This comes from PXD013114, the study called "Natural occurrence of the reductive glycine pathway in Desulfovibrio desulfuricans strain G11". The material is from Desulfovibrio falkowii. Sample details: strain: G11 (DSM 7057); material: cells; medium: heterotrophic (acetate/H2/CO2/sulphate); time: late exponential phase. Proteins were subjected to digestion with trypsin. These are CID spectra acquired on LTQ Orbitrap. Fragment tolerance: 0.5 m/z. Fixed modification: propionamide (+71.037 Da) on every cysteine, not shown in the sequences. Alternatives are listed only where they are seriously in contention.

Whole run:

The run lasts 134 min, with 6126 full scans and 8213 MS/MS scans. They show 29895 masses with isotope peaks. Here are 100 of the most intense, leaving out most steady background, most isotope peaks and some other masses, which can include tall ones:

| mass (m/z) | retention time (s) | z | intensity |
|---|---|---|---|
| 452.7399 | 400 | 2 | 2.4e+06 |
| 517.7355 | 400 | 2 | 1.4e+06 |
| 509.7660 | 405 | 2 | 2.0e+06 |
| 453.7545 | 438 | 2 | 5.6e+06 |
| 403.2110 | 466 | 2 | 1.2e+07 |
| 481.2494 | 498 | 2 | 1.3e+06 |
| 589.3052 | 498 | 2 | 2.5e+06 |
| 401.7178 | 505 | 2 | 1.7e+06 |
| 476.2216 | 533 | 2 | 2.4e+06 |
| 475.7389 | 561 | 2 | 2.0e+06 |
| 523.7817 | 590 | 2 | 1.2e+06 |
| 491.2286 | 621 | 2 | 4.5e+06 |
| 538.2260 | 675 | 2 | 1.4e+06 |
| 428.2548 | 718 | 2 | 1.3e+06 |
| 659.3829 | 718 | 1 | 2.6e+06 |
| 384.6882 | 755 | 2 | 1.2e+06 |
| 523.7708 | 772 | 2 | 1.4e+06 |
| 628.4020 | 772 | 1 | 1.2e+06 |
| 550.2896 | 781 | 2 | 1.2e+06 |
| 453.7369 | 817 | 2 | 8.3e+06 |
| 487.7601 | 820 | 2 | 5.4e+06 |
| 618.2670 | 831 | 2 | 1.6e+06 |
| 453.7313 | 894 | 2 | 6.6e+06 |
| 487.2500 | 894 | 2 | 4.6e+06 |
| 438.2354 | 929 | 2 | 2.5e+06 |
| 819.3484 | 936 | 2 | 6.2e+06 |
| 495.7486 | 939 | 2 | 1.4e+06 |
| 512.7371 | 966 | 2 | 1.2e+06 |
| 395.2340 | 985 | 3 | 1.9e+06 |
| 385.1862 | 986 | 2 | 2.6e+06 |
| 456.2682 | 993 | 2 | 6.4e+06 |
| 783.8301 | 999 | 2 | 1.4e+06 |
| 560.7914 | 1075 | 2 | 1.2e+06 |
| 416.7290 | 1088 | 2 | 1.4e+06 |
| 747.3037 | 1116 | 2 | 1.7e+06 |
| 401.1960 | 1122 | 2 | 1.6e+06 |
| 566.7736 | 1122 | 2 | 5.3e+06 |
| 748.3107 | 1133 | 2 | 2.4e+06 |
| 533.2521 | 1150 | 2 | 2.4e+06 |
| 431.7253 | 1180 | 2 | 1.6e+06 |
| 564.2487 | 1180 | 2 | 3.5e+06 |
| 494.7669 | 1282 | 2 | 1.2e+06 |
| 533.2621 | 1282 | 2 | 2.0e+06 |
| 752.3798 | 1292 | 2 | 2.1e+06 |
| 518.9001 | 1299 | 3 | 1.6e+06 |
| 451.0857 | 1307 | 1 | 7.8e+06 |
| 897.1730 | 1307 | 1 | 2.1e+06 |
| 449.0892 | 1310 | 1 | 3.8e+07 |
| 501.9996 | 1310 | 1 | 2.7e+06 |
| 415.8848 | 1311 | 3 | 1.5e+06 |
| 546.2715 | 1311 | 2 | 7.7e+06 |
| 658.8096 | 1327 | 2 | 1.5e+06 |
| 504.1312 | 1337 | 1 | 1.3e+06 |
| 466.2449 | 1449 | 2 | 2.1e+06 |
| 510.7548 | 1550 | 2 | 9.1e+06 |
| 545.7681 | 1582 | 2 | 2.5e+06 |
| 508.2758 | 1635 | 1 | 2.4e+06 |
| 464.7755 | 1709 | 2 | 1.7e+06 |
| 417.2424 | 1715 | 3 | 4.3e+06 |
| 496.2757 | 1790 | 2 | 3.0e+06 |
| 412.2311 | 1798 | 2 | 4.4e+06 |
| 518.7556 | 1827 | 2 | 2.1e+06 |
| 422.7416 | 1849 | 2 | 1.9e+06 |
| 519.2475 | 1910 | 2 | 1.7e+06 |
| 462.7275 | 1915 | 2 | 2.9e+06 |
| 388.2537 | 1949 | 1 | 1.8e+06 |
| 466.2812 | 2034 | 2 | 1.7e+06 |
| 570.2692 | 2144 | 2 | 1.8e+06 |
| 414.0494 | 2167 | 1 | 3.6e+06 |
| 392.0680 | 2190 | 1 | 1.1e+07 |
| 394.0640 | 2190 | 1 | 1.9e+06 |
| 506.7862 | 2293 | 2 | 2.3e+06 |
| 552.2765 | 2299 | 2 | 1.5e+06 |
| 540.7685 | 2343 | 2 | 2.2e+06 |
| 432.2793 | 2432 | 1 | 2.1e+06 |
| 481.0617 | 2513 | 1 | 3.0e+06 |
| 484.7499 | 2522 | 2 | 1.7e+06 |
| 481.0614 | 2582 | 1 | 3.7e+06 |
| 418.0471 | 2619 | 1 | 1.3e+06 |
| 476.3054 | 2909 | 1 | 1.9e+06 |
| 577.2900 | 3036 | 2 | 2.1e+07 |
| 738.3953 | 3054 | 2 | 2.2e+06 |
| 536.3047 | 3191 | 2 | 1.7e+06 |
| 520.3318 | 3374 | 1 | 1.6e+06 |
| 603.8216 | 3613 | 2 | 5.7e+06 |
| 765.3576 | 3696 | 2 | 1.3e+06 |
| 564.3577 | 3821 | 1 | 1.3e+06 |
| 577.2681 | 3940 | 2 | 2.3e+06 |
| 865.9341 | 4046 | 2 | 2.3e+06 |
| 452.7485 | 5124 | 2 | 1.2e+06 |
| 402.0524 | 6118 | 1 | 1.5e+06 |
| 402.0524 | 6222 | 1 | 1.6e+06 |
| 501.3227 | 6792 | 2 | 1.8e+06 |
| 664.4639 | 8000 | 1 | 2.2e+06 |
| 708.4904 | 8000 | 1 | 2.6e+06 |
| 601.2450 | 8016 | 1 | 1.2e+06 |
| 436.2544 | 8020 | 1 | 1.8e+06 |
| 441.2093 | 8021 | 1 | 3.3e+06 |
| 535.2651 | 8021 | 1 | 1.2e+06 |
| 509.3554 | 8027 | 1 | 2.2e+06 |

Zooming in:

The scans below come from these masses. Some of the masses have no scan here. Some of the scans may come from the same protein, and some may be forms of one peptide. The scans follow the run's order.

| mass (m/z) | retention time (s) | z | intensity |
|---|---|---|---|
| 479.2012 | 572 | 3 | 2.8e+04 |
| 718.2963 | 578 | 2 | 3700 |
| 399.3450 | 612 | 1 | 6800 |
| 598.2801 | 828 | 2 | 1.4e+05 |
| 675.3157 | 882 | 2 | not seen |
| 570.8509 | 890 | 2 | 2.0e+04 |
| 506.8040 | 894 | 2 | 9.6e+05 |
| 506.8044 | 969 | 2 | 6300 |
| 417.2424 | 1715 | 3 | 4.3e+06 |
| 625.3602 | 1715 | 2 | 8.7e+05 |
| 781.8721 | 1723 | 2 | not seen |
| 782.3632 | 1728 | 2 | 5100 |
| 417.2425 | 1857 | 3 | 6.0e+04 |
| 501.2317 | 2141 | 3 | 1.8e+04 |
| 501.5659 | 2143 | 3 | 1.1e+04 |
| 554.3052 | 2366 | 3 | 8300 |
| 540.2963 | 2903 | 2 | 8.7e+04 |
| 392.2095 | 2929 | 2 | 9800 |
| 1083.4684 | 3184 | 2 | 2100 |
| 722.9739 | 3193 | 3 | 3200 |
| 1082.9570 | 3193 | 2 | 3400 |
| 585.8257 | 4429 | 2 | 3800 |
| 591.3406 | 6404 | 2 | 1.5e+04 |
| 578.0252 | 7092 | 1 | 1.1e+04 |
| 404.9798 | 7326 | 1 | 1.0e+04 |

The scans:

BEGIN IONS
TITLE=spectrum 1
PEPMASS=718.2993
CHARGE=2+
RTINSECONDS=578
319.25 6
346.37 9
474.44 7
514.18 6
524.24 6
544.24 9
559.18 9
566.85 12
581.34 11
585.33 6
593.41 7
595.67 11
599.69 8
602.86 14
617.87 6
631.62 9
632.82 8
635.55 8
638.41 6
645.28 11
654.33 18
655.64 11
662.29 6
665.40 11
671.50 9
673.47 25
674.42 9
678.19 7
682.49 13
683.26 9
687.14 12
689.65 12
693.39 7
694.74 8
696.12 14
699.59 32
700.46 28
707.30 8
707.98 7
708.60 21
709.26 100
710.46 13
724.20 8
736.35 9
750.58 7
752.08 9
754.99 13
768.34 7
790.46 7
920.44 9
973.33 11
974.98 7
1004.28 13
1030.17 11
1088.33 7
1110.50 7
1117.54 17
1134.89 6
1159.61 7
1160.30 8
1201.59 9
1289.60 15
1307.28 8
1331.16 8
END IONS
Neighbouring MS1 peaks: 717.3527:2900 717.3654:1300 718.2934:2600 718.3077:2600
Shortlist:
1. CGSSGCHDDLTAK 0.99
Peak labels:
y6: 662.29
y8: 973.33
y11^2+: 602.86
y12^2+: 631.62
b9: 1004.28
b12: 1289.60
y10^2+ or b10^2+: 559.18
y6-NH3 or b12^2+: 645.28
y10 or b10: 1117.54
parent-H2O^2+: 709.26

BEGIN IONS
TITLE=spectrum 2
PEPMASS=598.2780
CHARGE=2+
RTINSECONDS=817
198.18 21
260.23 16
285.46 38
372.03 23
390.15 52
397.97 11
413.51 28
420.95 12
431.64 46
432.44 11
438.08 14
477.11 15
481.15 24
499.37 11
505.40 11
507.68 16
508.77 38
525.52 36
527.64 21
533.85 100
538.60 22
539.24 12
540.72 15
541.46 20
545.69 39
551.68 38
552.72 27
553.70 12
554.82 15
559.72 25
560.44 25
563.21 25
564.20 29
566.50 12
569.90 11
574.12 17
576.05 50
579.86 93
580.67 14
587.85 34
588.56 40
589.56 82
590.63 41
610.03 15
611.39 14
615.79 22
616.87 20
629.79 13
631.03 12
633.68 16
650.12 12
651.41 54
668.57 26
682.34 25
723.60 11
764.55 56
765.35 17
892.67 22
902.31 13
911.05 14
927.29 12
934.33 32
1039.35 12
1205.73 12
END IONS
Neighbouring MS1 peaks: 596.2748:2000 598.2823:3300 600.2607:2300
Shortlist:
1. [+42.0106]-SCQISCKSR 0.99
Peak labels:
y3: 390.15
y4: 564.20
y5: 651.41
y6: 764.55
y7: 892.67
y8^2+: 533.85
b7: 934.33
parent-H2O^2+: 589.56
y6 isotope: 765.35

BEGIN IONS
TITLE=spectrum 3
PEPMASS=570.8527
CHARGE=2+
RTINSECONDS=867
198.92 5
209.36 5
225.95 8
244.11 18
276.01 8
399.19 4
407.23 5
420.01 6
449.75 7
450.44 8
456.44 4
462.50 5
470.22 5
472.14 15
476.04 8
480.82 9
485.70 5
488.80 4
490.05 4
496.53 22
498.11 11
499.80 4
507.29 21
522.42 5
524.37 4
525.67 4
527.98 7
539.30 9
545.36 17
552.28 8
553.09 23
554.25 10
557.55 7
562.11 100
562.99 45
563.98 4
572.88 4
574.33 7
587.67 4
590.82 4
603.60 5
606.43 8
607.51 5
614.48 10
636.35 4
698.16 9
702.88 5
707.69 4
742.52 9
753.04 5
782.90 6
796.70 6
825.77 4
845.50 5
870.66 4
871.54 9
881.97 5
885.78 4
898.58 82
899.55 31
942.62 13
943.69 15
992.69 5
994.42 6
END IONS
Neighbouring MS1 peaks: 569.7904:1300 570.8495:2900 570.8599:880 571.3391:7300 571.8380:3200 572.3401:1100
Shortlist:
1. VVAEKPELKK 0.75
Peak labels:
y5: 614.48
y6: 742.52
y7: 871.54
y8: 942.62
y8^2+: 472.14
b4: 399.19
b9^2+: 498.11
b6-H2O: 606.43
parent-H2O^2+: 562.11

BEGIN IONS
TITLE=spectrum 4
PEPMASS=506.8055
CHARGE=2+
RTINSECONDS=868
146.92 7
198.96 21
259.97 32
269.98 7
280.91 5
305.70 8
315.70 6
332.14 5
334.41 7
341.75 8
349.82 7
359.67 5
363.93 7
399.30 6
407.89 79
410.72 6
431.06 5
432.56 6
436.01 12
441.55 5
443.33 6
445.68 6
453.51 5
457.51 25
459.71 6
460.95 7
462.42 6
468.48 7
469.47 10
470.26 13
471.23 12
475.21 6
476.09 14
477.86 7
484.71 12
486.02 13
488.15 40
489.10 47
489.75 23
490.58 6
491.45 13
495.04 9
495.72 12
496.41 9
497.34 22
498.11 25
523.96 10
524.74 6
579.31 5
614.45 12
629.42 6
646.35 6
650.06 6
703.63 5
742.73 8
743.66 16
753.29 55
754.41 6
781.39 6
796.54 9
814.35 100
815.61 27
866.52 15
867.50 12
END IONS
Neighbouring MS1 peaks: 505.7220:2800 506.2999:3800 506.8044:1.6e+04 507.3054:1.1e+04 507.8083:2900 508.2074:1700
Shortlist:
1. VVAEKPELK 0.99
Peak labels:
y1: 146.92
y2: 259.97
y4: 486.02
y5: 614.45
y7: 814.35
y7^2+: 407.89
y8^2+: 457.51
b2: 198.96
b3: 269.98
b7: 753.29
b8: 866.52
b7 isotope: 754.41

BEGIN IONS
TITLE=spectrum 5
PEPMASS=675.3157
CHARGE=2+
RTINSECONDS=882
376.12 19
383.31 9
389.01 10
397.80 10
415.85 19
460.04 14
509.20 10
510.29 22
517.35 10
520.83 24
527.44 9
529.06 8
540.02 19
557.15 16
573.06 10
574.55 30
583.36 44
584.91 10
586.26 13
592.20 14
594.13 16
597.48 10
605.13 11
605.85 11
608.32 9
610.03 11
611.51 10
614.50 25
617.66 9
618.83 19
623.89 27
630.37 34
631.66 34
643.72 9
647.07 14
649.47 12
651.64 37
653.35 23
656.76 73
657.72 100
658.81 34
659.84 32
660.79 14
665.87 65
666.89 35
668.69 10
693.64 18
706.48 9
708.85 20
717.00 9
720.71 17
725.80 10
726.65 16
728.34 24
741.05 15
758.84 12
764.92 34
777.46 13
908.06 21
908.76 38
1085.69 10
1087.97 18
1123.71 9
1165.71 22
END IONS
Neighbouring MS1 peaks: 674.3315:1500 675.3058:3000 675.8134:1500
Shortlist:
1. LAQEMDANTNSR 0.90
Peak labels:
y3: 376.12
y7: 777.46
y8: 908.76
y10: 1165.71
y10^2+: 583.36
y11^2+: 618.83
parent-H2O^2+: 665.87

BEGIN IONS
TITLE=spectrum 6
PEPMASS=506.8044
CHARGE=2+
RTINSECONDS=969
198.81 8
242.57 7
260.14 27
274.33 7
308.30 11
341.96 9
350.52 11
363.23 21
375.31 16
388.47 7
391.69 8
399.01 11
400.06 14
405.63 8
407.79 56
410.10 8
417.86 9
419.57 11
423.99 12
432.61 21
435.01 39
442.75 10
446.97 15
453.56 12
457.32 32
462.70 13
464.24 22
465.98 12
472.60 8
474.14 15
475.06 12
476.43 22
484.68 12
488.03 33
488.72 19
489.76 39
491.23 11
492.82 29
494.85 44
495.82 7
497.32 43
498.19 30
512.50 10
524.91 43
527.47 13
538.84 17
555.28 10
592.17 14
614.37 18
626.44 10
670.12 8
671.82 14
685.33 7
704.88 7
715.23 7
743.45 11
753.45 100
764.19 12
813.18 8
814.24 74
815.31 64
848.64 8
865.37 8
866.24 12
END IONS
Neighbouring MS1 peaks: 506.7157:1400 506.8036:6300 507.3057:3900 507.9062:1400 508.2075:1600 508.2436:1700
The same precursor as scan 4, but 2 min later. The peaks in common include that scan's b7, y2, y5, y7, y7^2+ and y8^2+.
Shortlist:
1. VVAEKPELK 0.99
Peak labels:
y2: 260.14
y5: 614.37
y6: 743.45
y7: 814.24
y7^2+: 407.79
y8^2+: 457.32
b5: 527.47
b7: 753.45
parent-H2O^2+: 497.32

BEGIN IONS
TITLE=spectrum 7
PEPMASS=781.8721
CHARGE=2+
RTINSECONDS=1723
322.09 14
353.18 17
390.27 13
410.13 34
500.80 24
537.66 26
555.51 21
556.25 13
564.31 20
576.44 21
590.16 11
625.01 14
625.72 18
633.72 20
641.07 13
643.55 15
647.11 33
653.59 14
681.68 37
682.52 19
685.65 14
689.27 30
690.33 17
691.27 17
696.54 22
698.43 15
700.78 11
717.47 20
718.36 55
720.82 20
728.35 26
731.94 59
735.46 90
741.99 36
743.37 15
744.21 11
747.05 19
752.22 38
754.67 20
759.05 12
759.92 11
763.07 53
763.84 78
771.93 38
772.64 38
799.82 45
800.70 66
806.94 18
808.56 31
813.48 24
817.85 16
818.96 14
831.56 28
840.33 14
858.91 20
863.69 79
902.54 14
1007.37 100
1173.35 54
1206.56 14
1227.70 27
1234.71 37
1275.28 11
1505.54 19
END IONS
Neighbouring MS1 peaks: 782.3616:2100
Shortlist:
1. AEGAQVSGICGESAGR 0.90
Peak labels:
y4: 390.27
y6: 576.44
y8: 863.69
y10: 1007.37
y12: 1234.71
y13^2+: 653.59
b6: 556.25
b7: 643.55
b9: 813.48
b12: 1173.35
y9-H2O: 902.54
parent-H2O^2+: 772.64

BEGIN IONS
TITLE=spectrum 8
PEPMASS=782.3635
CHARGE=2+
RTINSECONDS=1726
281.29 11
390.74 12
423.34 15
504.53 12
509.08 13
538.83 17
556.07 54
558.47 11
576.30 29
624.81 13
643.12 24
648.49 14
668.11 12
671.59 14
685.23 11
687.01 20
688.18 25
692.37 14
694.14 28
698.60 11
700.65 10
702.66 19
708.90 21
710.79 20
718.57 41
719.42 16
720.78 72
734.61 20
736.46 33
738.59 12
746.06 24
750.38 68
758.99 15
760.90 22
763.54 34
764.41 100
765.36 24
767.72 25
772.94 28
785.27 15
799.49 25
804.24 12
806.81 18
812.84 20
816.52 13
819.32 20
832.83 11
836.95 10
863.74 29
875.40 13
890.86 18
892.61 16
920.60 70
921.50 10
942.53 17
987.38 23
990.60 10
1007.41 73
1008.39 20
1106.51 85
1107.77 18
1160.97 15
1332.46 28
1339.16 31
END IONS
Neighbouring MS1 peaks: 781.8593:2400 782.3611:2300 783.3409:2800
Shortlist:
1. AEGAQVSGICGESAGR as its M+1 isotope 0.90
Peak labels:
y6: 576.30
y7: 750.38
y9: 920.60
y10: 1007.41
y11: 1106.51
b6: 556.07
b7: 643.12
b10: 987.38
parent-H2O^2+: 772.94
y9 isotope: 921.50
y10 isotope: 1008.39

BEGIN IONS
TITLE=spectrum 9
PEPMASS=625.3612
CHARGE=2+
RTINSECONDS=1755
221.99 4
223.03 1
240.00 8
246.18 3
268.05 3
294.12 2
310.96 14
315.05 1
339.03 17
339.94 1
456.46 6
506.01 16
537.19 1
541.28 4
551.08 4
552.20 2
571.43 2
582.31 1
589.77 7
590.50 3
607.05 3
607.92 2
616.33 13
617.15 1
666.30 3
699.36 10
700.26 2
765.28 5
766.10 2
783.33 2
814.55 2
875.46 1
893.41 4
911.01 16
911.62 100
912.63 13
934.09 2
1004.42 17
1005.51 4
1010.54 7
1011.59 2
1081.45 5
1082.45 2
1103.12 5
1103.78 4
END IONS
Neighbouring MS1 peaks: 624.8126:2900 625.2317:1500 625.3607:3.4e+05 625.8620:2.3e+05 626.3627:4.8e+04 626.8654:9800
Shortlist:
1. APAVPDKPVEVK 0.99
Peak labels:
y2: 246.18
y5: 571.43
y6: 699.36
y7: 814.55
y8: 911.62
y9: 1010.54
y9^2+: 506.01
y10: 1081.45
y10^2+: 541.28
y11^2+: 589.77
b3: 240.00
b4: 339.03
b6: 551.08
b9: 875.46
b10: 1004.42
y8-H2O: 893.41
b3-H2O: 221.99
a4: 310.96
parent-H2O^2+: 616.33
b6 isotope: 552.20
y6 isotope: 700.26
y8 isotope: 912.63
b10 isotope: 1005.51
y9 isotope: 1011.59
y10 isotope: 1082.45

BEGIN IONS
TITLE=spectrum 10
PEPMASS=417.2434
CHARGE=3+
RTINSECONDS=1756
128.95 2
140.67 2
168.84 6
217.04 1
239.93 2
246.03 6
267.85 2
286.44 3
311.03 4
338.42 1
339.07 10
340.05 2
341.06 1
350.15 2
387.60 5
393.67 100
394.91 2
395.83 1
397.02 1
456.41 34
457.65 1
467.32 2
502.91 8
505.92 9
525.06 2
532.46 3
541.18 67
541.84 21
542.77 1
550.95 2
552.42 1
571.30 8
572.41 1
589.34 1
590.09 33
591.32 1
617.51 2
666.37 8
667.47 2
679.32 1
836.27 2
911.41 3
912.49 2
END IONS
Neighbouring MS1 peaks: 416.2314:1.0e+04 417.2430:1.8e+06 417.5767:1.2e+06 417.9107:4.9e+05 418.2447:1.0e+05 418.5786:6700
The same neutral mass as scan 9, in a different charge state and at about the same time. The peaks in common include scan 9's b4, y2, y5, y8, y9^2+, y10^2+ and y11^2+.
Shortlist:
1. APAVPDKPVEVK 0.99
Peak labels:
y2: 246.03
y5: 571.30
y5^2+: 286.44
y6^2+: 350.15
y8: 911.41
y8^2+: 456.41
y9^2+: 505.92
y10^2+: 541.18
y11^2+: 590.09
y11^3+: 393.67
b2: 168.84
b4: 339.07
b10^2+: 502.91
a4: 311.03
y5 isotope: 572.41
y8 isotope: 912.49

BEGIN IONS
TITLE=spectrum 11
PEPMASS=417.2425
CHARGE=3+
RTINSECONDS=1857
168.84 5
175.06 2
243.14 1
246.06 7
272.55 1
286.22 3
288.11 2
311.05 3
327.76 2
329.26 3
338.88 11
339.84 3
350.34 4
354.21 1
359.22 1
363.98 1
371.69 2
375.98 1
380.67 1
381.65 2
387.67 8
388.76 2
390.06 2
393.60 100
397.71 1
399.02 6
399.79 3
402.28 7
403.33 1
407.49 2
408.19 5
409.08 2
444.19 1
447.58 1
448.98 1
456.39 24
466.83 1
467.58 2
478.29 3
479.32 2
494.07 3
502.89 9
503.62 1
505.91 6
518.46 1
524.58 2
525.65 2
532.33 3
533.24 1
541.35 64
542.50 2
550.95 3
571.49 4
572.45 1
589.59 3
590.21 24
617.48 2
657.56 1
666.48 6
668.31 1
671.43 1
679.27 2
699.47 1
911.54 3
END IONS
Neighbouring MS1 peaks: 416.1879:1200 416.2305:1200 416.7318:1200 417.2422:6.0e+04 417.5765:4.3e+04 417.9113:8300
Same neutral mass as scan 9, at another charge, but 2 min later. Recurring here: scan 9's b4, y2, y8, y9^2+, y10^2+ and y11^2+.
Shortlist:
1. APAVPDKPVEVK 0.99
Peak labels:
y2: 246.06
y6^2+: 350.34
y7^2+: 407.49
y8: 911.54
y8^2+: 456.39
y9^2+: 505.91
y10^2+: 541.35
y11^2+: 590.21
y11^3+: 393.60
b2: 168.84
b4: 338.88
b7: 679.27
b10^2+: 502.89

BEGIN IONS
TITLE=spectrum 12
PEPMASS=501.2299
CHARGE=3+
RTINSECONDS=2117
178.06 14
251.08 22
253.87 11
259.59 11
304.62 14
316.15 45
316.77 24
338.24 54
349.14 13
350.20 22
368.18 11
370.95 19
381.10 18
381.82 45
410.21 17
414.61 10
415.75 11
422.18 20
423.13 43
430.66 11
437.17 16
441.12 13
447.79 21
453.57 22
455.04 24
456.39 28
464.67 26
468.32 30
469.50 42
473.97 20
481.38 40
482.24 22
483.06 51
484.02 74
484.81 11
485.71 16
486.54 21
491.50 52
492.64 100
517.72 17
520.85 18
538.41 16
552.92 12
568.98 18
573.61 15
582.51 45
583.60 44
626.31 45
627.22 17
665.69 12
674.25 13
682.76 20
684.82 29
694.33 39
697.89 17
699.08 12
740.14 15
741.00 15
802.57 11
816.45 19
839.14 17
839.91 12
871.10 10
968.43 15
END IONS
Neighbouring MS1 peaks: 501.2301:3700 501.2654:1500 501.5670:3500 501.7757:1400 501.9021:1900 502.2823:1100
Shortlist:
1. HLAGHDMTTAEYR 0.95
Peak labels:
y2: 338.24
y4: 538.41
y6^2+: 370.95
y11^2+: 626.31
y12^2+: 682.76
b2: 251.08
b6^2+: 316.15
b7^2+: 381.82
b9^2+: 483.06

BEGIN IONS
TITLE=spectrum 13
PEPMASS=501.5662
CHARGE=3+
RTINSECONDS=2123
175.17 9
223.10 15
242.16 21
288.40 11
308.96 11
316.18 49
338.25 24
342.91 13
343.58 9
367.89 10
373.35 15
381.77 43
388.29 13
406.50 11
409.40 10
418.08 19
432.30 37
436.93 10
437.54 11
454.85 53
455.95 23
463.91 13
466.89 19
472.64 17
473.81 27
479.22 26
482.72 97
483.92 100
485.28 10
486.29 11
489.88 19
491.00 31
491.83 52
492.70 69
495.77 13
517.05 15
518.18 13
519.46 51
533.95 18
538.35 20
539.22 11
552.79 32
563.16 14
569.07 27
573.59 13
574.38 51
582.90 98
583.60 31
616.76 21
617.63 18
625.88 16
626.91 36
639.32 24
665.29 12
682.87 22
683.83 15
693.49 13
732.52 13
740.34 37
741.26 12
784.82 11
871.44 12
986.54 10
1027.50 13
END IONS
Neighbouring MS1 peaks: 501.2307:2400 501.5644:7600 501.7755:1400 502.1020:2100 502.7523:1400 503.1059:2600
Shortlist:
1. HLAGHDMTTAEYR as its M+1 isotope 0.99
Peak labels:
y1: 175.17
y2: 338.25
y4: 538.35
y5: 639.32
y6: 740.34
y7: 871.44
y8: 986.54
y11^3+: 418.08
y12^2+: 682.87
b6^2+: 316.18
b7^2+: 381.77
b8^2+: 432.30
b9^2+: 482.72
b11^2+: 582.90
b9-H2O^2+: 473.81
a2: 223.10
y6 isotope: 741.26

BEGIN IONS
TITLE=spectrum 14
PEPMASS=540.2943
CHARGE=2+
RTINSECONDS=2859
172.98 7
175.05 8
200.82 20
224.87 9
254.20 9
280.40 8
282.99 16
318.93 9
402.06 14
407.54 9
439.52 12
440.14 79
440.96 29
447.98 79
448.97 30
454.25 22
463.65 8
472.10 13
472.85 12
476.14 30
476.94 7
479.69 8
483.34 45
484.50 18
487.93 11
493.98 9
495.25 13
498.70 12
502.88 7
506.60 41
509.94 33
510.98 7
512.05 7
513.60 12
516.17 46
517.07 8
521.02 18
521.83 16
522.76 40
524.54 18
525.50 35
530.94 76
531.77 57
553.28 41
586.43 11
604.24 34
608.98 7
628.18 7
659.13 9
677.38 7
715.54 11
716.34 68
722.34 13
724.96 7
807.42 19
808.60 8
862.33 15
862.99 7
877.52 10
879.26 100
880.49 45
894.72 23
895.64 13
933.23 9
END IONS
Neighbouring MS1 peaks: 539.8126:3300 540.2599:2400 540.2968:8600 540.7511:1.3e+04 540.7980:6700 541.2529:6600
Shortlist:
1. SLYYVVHAK 0.99
Peak labels:
y4: 454.25
y5: 553.28
y6: 716.34
y7: 879.26
y7^2+: 440.14
b7: 862.33
a2: 172.98
parent-H2O^2+: 530.94

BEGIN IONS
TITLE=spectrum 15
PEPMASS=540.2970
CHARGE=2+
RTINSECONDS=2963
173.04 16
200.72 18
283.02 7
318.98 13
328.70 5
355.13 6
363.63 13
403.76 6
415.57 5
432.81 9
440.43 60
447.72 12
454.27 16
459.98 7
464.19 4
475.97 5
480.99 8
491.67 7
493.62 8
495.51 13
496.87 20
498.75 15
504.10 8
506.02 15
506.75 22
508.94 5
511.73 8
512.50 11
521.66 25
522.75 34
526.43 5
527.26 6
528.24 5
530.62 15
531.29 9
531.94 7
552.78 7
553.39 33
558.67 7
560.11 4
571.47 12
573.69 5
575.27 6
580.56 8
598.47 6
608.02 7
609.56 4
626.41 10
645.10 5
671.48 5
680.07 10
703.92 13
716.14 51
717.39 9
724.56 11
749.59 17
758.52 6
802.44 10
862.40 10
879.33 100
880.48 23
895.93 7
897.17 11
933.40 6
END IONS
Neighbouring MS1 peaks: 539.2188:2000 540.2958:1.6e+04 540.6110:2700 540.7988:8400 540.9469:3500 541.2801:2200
The same precursor as scan 14, but 2 min later. Recurring here: that scan's b7, y4, y5, y6, y7 and y7^2+.
Shortlist:
1. SLYYVVHAK 0.99
Peak labels:
y3: 355.13
y4: 454.27
y5: 553.39
y6: 716.14
y7: 879.33
y7^2+: 440.43
y8^2+: 496.87
b4: 527.26
b7: 862.40
b8: 933.40
a2: 173.04
parent-H2O^2+: 531.29
y7 isotope: 880.48

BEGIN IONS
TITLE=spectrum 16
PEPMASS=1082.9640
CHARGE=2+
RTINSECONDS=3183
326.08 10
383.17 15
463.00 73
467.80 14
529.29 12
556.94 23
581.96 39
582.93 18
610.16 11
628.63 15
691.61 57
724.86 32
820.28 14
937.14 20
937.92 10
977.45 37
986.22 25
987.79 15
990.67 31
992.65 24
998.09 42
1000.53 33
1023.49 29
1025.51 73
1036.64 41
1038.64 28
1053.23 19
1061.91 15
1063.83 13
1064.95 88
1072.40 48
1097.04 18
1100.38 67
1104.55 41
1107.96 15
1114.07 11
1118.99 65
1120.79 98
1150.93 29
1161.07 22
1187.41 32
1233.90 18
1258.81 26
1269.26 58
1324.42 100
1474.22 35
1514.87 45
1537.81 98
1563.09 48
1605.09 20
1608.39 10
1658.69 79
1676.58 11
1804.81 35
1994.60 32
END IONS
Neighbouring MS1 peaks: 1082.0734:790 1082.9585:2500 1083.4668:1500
Shortlist:
1. AVAEGEAPSEMDSAEMAQEGR 0.99
Peak labels:
y7: 820.28
y14: 1537.81
y15: 1608.39
y19: 1994.60
y19^2+: 998.09
b6: 556.94
b11: 1072.40
b12: 1187.41
b17: 1676.58
b18: 1804.81
y20-H2O^2+: 1038.64
b7-H2O: 610.16
b17-H2O: 1658.69
a6: 529.29

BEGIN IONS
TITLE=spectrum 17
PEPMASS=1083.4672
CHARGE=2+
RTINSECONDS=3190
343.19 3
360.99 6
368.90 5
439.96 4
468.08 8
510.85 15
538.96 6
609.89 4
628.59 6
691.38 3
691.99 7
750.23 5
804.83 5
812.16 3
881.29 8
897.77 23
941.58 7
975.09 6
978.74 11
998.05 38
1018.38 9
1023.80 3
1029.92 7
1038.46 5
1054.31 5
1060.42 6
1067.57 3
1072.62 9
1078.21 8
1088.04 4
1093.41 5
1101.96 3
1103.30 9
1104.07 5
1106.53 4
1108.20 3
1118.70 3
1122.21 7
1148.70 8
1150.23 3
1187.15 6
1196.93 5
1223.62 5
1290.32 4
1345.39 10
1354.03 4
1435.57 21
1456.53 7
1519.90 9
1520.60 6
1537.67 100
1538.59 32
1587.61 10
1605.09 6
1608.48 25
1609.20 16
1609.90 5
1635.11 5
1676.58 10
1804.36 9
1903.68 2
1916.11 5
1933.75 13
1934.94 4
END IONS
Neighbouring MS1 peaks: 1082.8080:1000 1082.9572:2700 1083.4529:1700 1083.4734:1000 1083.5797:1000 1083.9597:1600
Shortlist:
1. AVAEGEAPSEMDSAEMAQEGR as its M+1 isotope 0.99
Peak labels:
y3: 360.99
y6: 691.38
y10: 1093.41
y14: 1537.67
y15: 1608.48
y15^2+: 804.83
y17^2+: 897.77
y19^2+: 998.05
b9: 812.16
b10: 941.58
b11: 1072.62
b14: 1345.39
b17: 1676.58
b19: 1933.75
y14-NH3: 1520.60
b11-H2O: 1054.31
b15-H2O: 1456.53
b16-H2O: 1587.61
y14 isotope: 1538.59
b19 isotope: 1934.94

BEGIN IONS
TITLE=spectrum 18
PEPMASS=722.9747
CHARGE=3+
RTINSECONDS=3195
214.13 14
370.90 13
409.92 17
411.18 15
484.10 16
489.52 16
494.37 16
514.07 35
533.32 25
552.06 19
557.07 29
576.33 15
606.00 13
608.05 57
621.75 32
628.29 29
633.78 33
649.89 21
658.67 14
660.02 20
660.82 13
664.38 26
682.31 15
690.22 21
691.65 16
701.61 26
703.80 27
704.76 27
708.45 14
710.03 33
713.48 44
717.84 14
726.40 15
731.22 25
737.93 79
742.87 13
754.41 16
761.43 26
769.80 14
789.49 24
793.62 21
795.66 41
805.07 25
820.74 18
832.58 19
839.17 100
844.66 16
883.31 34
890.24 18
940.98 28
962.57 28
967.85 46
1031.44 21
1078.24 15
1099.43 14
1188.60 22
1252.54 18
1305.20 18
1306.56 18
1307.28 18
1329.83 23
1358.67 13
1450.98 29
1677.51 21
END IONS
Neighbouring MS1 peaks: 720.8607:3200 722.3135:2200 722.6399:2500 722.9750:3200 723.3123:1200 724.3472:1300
Shortlist:
1. AVAEGEAPSEMDSAEMAQEGR as its M+2 isotope 0.70
Peak labels:
y14^2+: 769.80
y15^2+: 805.07
y18^2+: 962.57
b4: 370.90
b6: 557.07
b7: 628.29
b15^2+: 737.93
b17^2+: 839.17
b19^2+: 967.85
y15-H2O^2+: 795.66
b14-H2O^2+: 664.38
a3 or y2-H2O: 214.13

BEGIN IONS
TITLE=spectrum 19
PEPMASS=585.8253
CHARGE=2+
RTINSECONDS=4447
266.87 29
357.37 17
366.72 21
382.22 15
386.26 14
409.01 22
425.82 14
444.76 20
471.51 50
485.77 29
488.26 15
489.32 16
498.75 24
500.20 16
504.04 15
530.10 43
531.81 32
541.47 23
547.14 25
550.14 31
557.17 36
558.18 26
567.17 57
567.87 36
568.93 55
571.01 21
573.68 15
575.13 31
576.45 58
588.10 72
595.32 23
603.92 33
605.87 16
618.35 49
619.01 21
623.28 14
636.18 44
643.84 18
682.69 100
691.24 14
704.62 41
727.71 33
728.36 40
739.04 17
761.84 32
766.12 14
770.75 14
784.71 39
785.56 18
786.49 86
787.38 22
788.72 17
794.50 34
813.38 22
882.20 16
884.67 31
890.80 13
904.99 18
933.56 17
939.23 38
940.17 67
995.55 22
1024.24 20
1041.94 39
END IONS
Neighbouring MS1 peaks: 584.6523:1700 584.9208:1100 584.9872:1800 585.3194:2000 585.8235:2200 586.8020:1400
Shortlist:
1. VGEAMSPPLLR as its M+1 isotope 0.99
Peak labels:
y5: 595.32
y6: 682.69
y7: 813.38
y8: 884.67
b4: 357.37
b5: 488.26
b6: 575.13
b10: 995.55
parent-H2O^2+: 576.45

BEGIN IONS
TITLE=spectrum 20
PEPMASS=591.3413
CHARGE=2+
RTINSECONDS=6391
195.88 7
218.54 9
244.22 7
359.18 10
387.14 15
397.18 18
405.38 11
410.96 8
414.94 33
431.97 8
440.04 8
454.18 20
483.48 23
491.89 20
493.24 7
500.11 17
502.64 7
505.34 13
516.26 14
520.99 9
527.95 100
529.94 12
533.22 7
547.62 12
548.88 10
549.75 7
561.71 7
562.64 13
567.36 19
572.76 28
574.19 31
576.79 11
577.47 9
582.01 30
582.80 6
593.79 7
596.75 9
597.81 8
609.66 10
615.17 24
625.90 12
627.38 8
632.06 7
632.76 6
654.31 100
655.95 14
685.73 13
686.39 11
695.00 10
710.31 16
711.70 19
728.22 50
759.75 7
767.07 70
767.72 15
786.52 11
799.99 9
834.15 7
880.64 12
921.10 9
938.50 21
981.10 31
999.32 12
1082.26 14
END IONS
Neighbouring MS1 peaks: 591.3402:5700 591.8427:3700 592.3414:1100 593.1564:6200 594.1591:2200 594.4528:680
Shortlist:
1. ADDLISLPLPK 0.99
Peak labels:
y2: 244.22
y4: 454.18
y5: 567.36
y6: 654.31
y7: 767.07
y8: 880.64
b4: 414.94
b5: 527.95
b6: 615.17
b7: 728.22
b9: 938.50
b4-H2O: 397.18
b7-H2O: 710.31
a4: 387.14

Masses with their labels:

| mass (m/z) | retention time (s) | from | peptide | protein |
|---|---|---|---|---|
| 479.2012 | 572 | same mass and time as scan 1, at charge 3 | CGSSGCHDDLTAK | Cytochrome c3 family protein (A0ABQ0E4Q9) |
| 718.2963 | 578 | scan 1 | CGSSGCHDDLTAK | Cytochrome c3 family protein (A0ABQ0E4Q9) |
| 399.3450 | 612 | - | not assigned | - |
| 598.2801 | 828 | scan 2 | [+42.0106]-SCQISCKSR | KRT2 of Homo sapiens (or a close relative), a contaminant |
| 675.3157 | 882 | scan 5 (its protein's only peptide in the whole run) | LAQEMDANTNSR | Type II toxin-antitoxin system RelB/DinJ family antitoxin (A0ABQ0EBA4) (rests on one peptide) |
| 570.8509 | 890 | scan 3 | VVAEKPELKK (uncertain) | Cytochrome c3 family protein (A0ABQ0E4Q9), if the peptide is right |
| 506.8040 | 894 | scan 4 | VVAEKPELK | Cytochrome c3 family protein (A0ABQ0E4Q9) |
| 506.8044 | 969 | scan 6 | VVAEKPELK | Cytochrome c3 family protein (A0ABQ0E4Q9) |
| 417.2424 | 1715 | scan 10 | APAVPDKPVEVK | Cytochrome c3 family protein (A0ABQ0E4Q9) |
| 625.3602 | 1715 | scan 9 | APAVPDKPVEVK | Cytochrome c3 family protein (A0ABQ0E4Q9) |
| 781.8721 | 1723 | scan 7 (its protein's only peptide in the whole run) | AEGAQVSGICGESAGR | ATP-binding protein (A0ABQ0E580) (rests on one peptide) |
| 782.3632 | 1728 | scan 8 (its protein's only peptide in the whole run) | AEGAQVSGICGESAGR as its M+1 isotope | ATP-binding protein (A0ABQ0E580) (rests on one peptide) |
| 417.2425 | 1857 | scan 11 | APAVPDKPVEVK | Cytochrome c3 family protein (A0ABQ0E4Q9) |
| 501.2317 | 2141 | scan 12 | HLAGHDMTTAEYR | MucR family transcriptional regulator (A0ABQ0E704) |
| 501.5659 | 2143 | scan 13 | HLAGHDMTTAEYR as its M+1 isotope | MucR family transcriptional regulator (A0ABQ0E704) |
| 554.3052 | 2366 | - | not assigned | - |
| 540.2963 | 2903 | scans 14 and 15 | SLYYVVHAK | Cytochrome c3 family protein (A0ABQ0E4Q9) |
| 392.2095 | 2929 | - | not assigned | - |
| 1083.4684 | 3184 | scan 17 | AVAEGEAPSEMDSAEMAQEGR as its M+1 isotope | MucR family transcriptional regulator (A0ABQ0E704) |
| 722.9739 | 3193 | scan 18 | AVAEGEAPSEMDSAEMAQEGR as its M+2 isotope (uncertain) | MucR family transcriptional regulator (A0ABQ0E704), if the peptide is right |
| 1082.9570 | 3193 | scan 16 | AVAEGEAPSEMDSAEMAQEGR | MucR family transcriptional regulator (A0ABQ0E704) |
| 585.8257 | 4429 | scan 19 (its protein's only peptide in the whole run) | VGEAMSPPLLR as its M+1 isotope | ATP-binding protein (A0ABQ0E580) (rests on one peptide) |
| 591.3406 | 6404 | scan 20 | ADDLISLPLPK | Uncharacterized protein (A0ABQ0E617) |
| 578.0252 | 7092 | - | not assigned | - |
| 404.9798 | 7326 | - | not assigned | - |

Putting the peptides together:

- Scans 1, 4, 6, 9, 10, 11, 14 and 15: 4 peptides of Cytochrome c3 family protein (Defa_01760, A0ABQ0E4Q9). These scans cover residues 22-33, 67-79, 84-92 and 107-115 of its 128 residues. Scan 3 may belong here too.
- Scans 7, 8 and 19: 2 peptides of ATP-binding protein (Defa_03300, A0ABQ0E580). These scans cover residues 143-153 and 329-344 of its 351 residues.
- Scans 12, 13, 16 and 17: 2 peptides of MucR family transcriptional regulator (Defa_10370, A0ABQ0E704). These scans cover residues 39-59 and 83-95 of its 132 residues. Scan 18 may belong here too.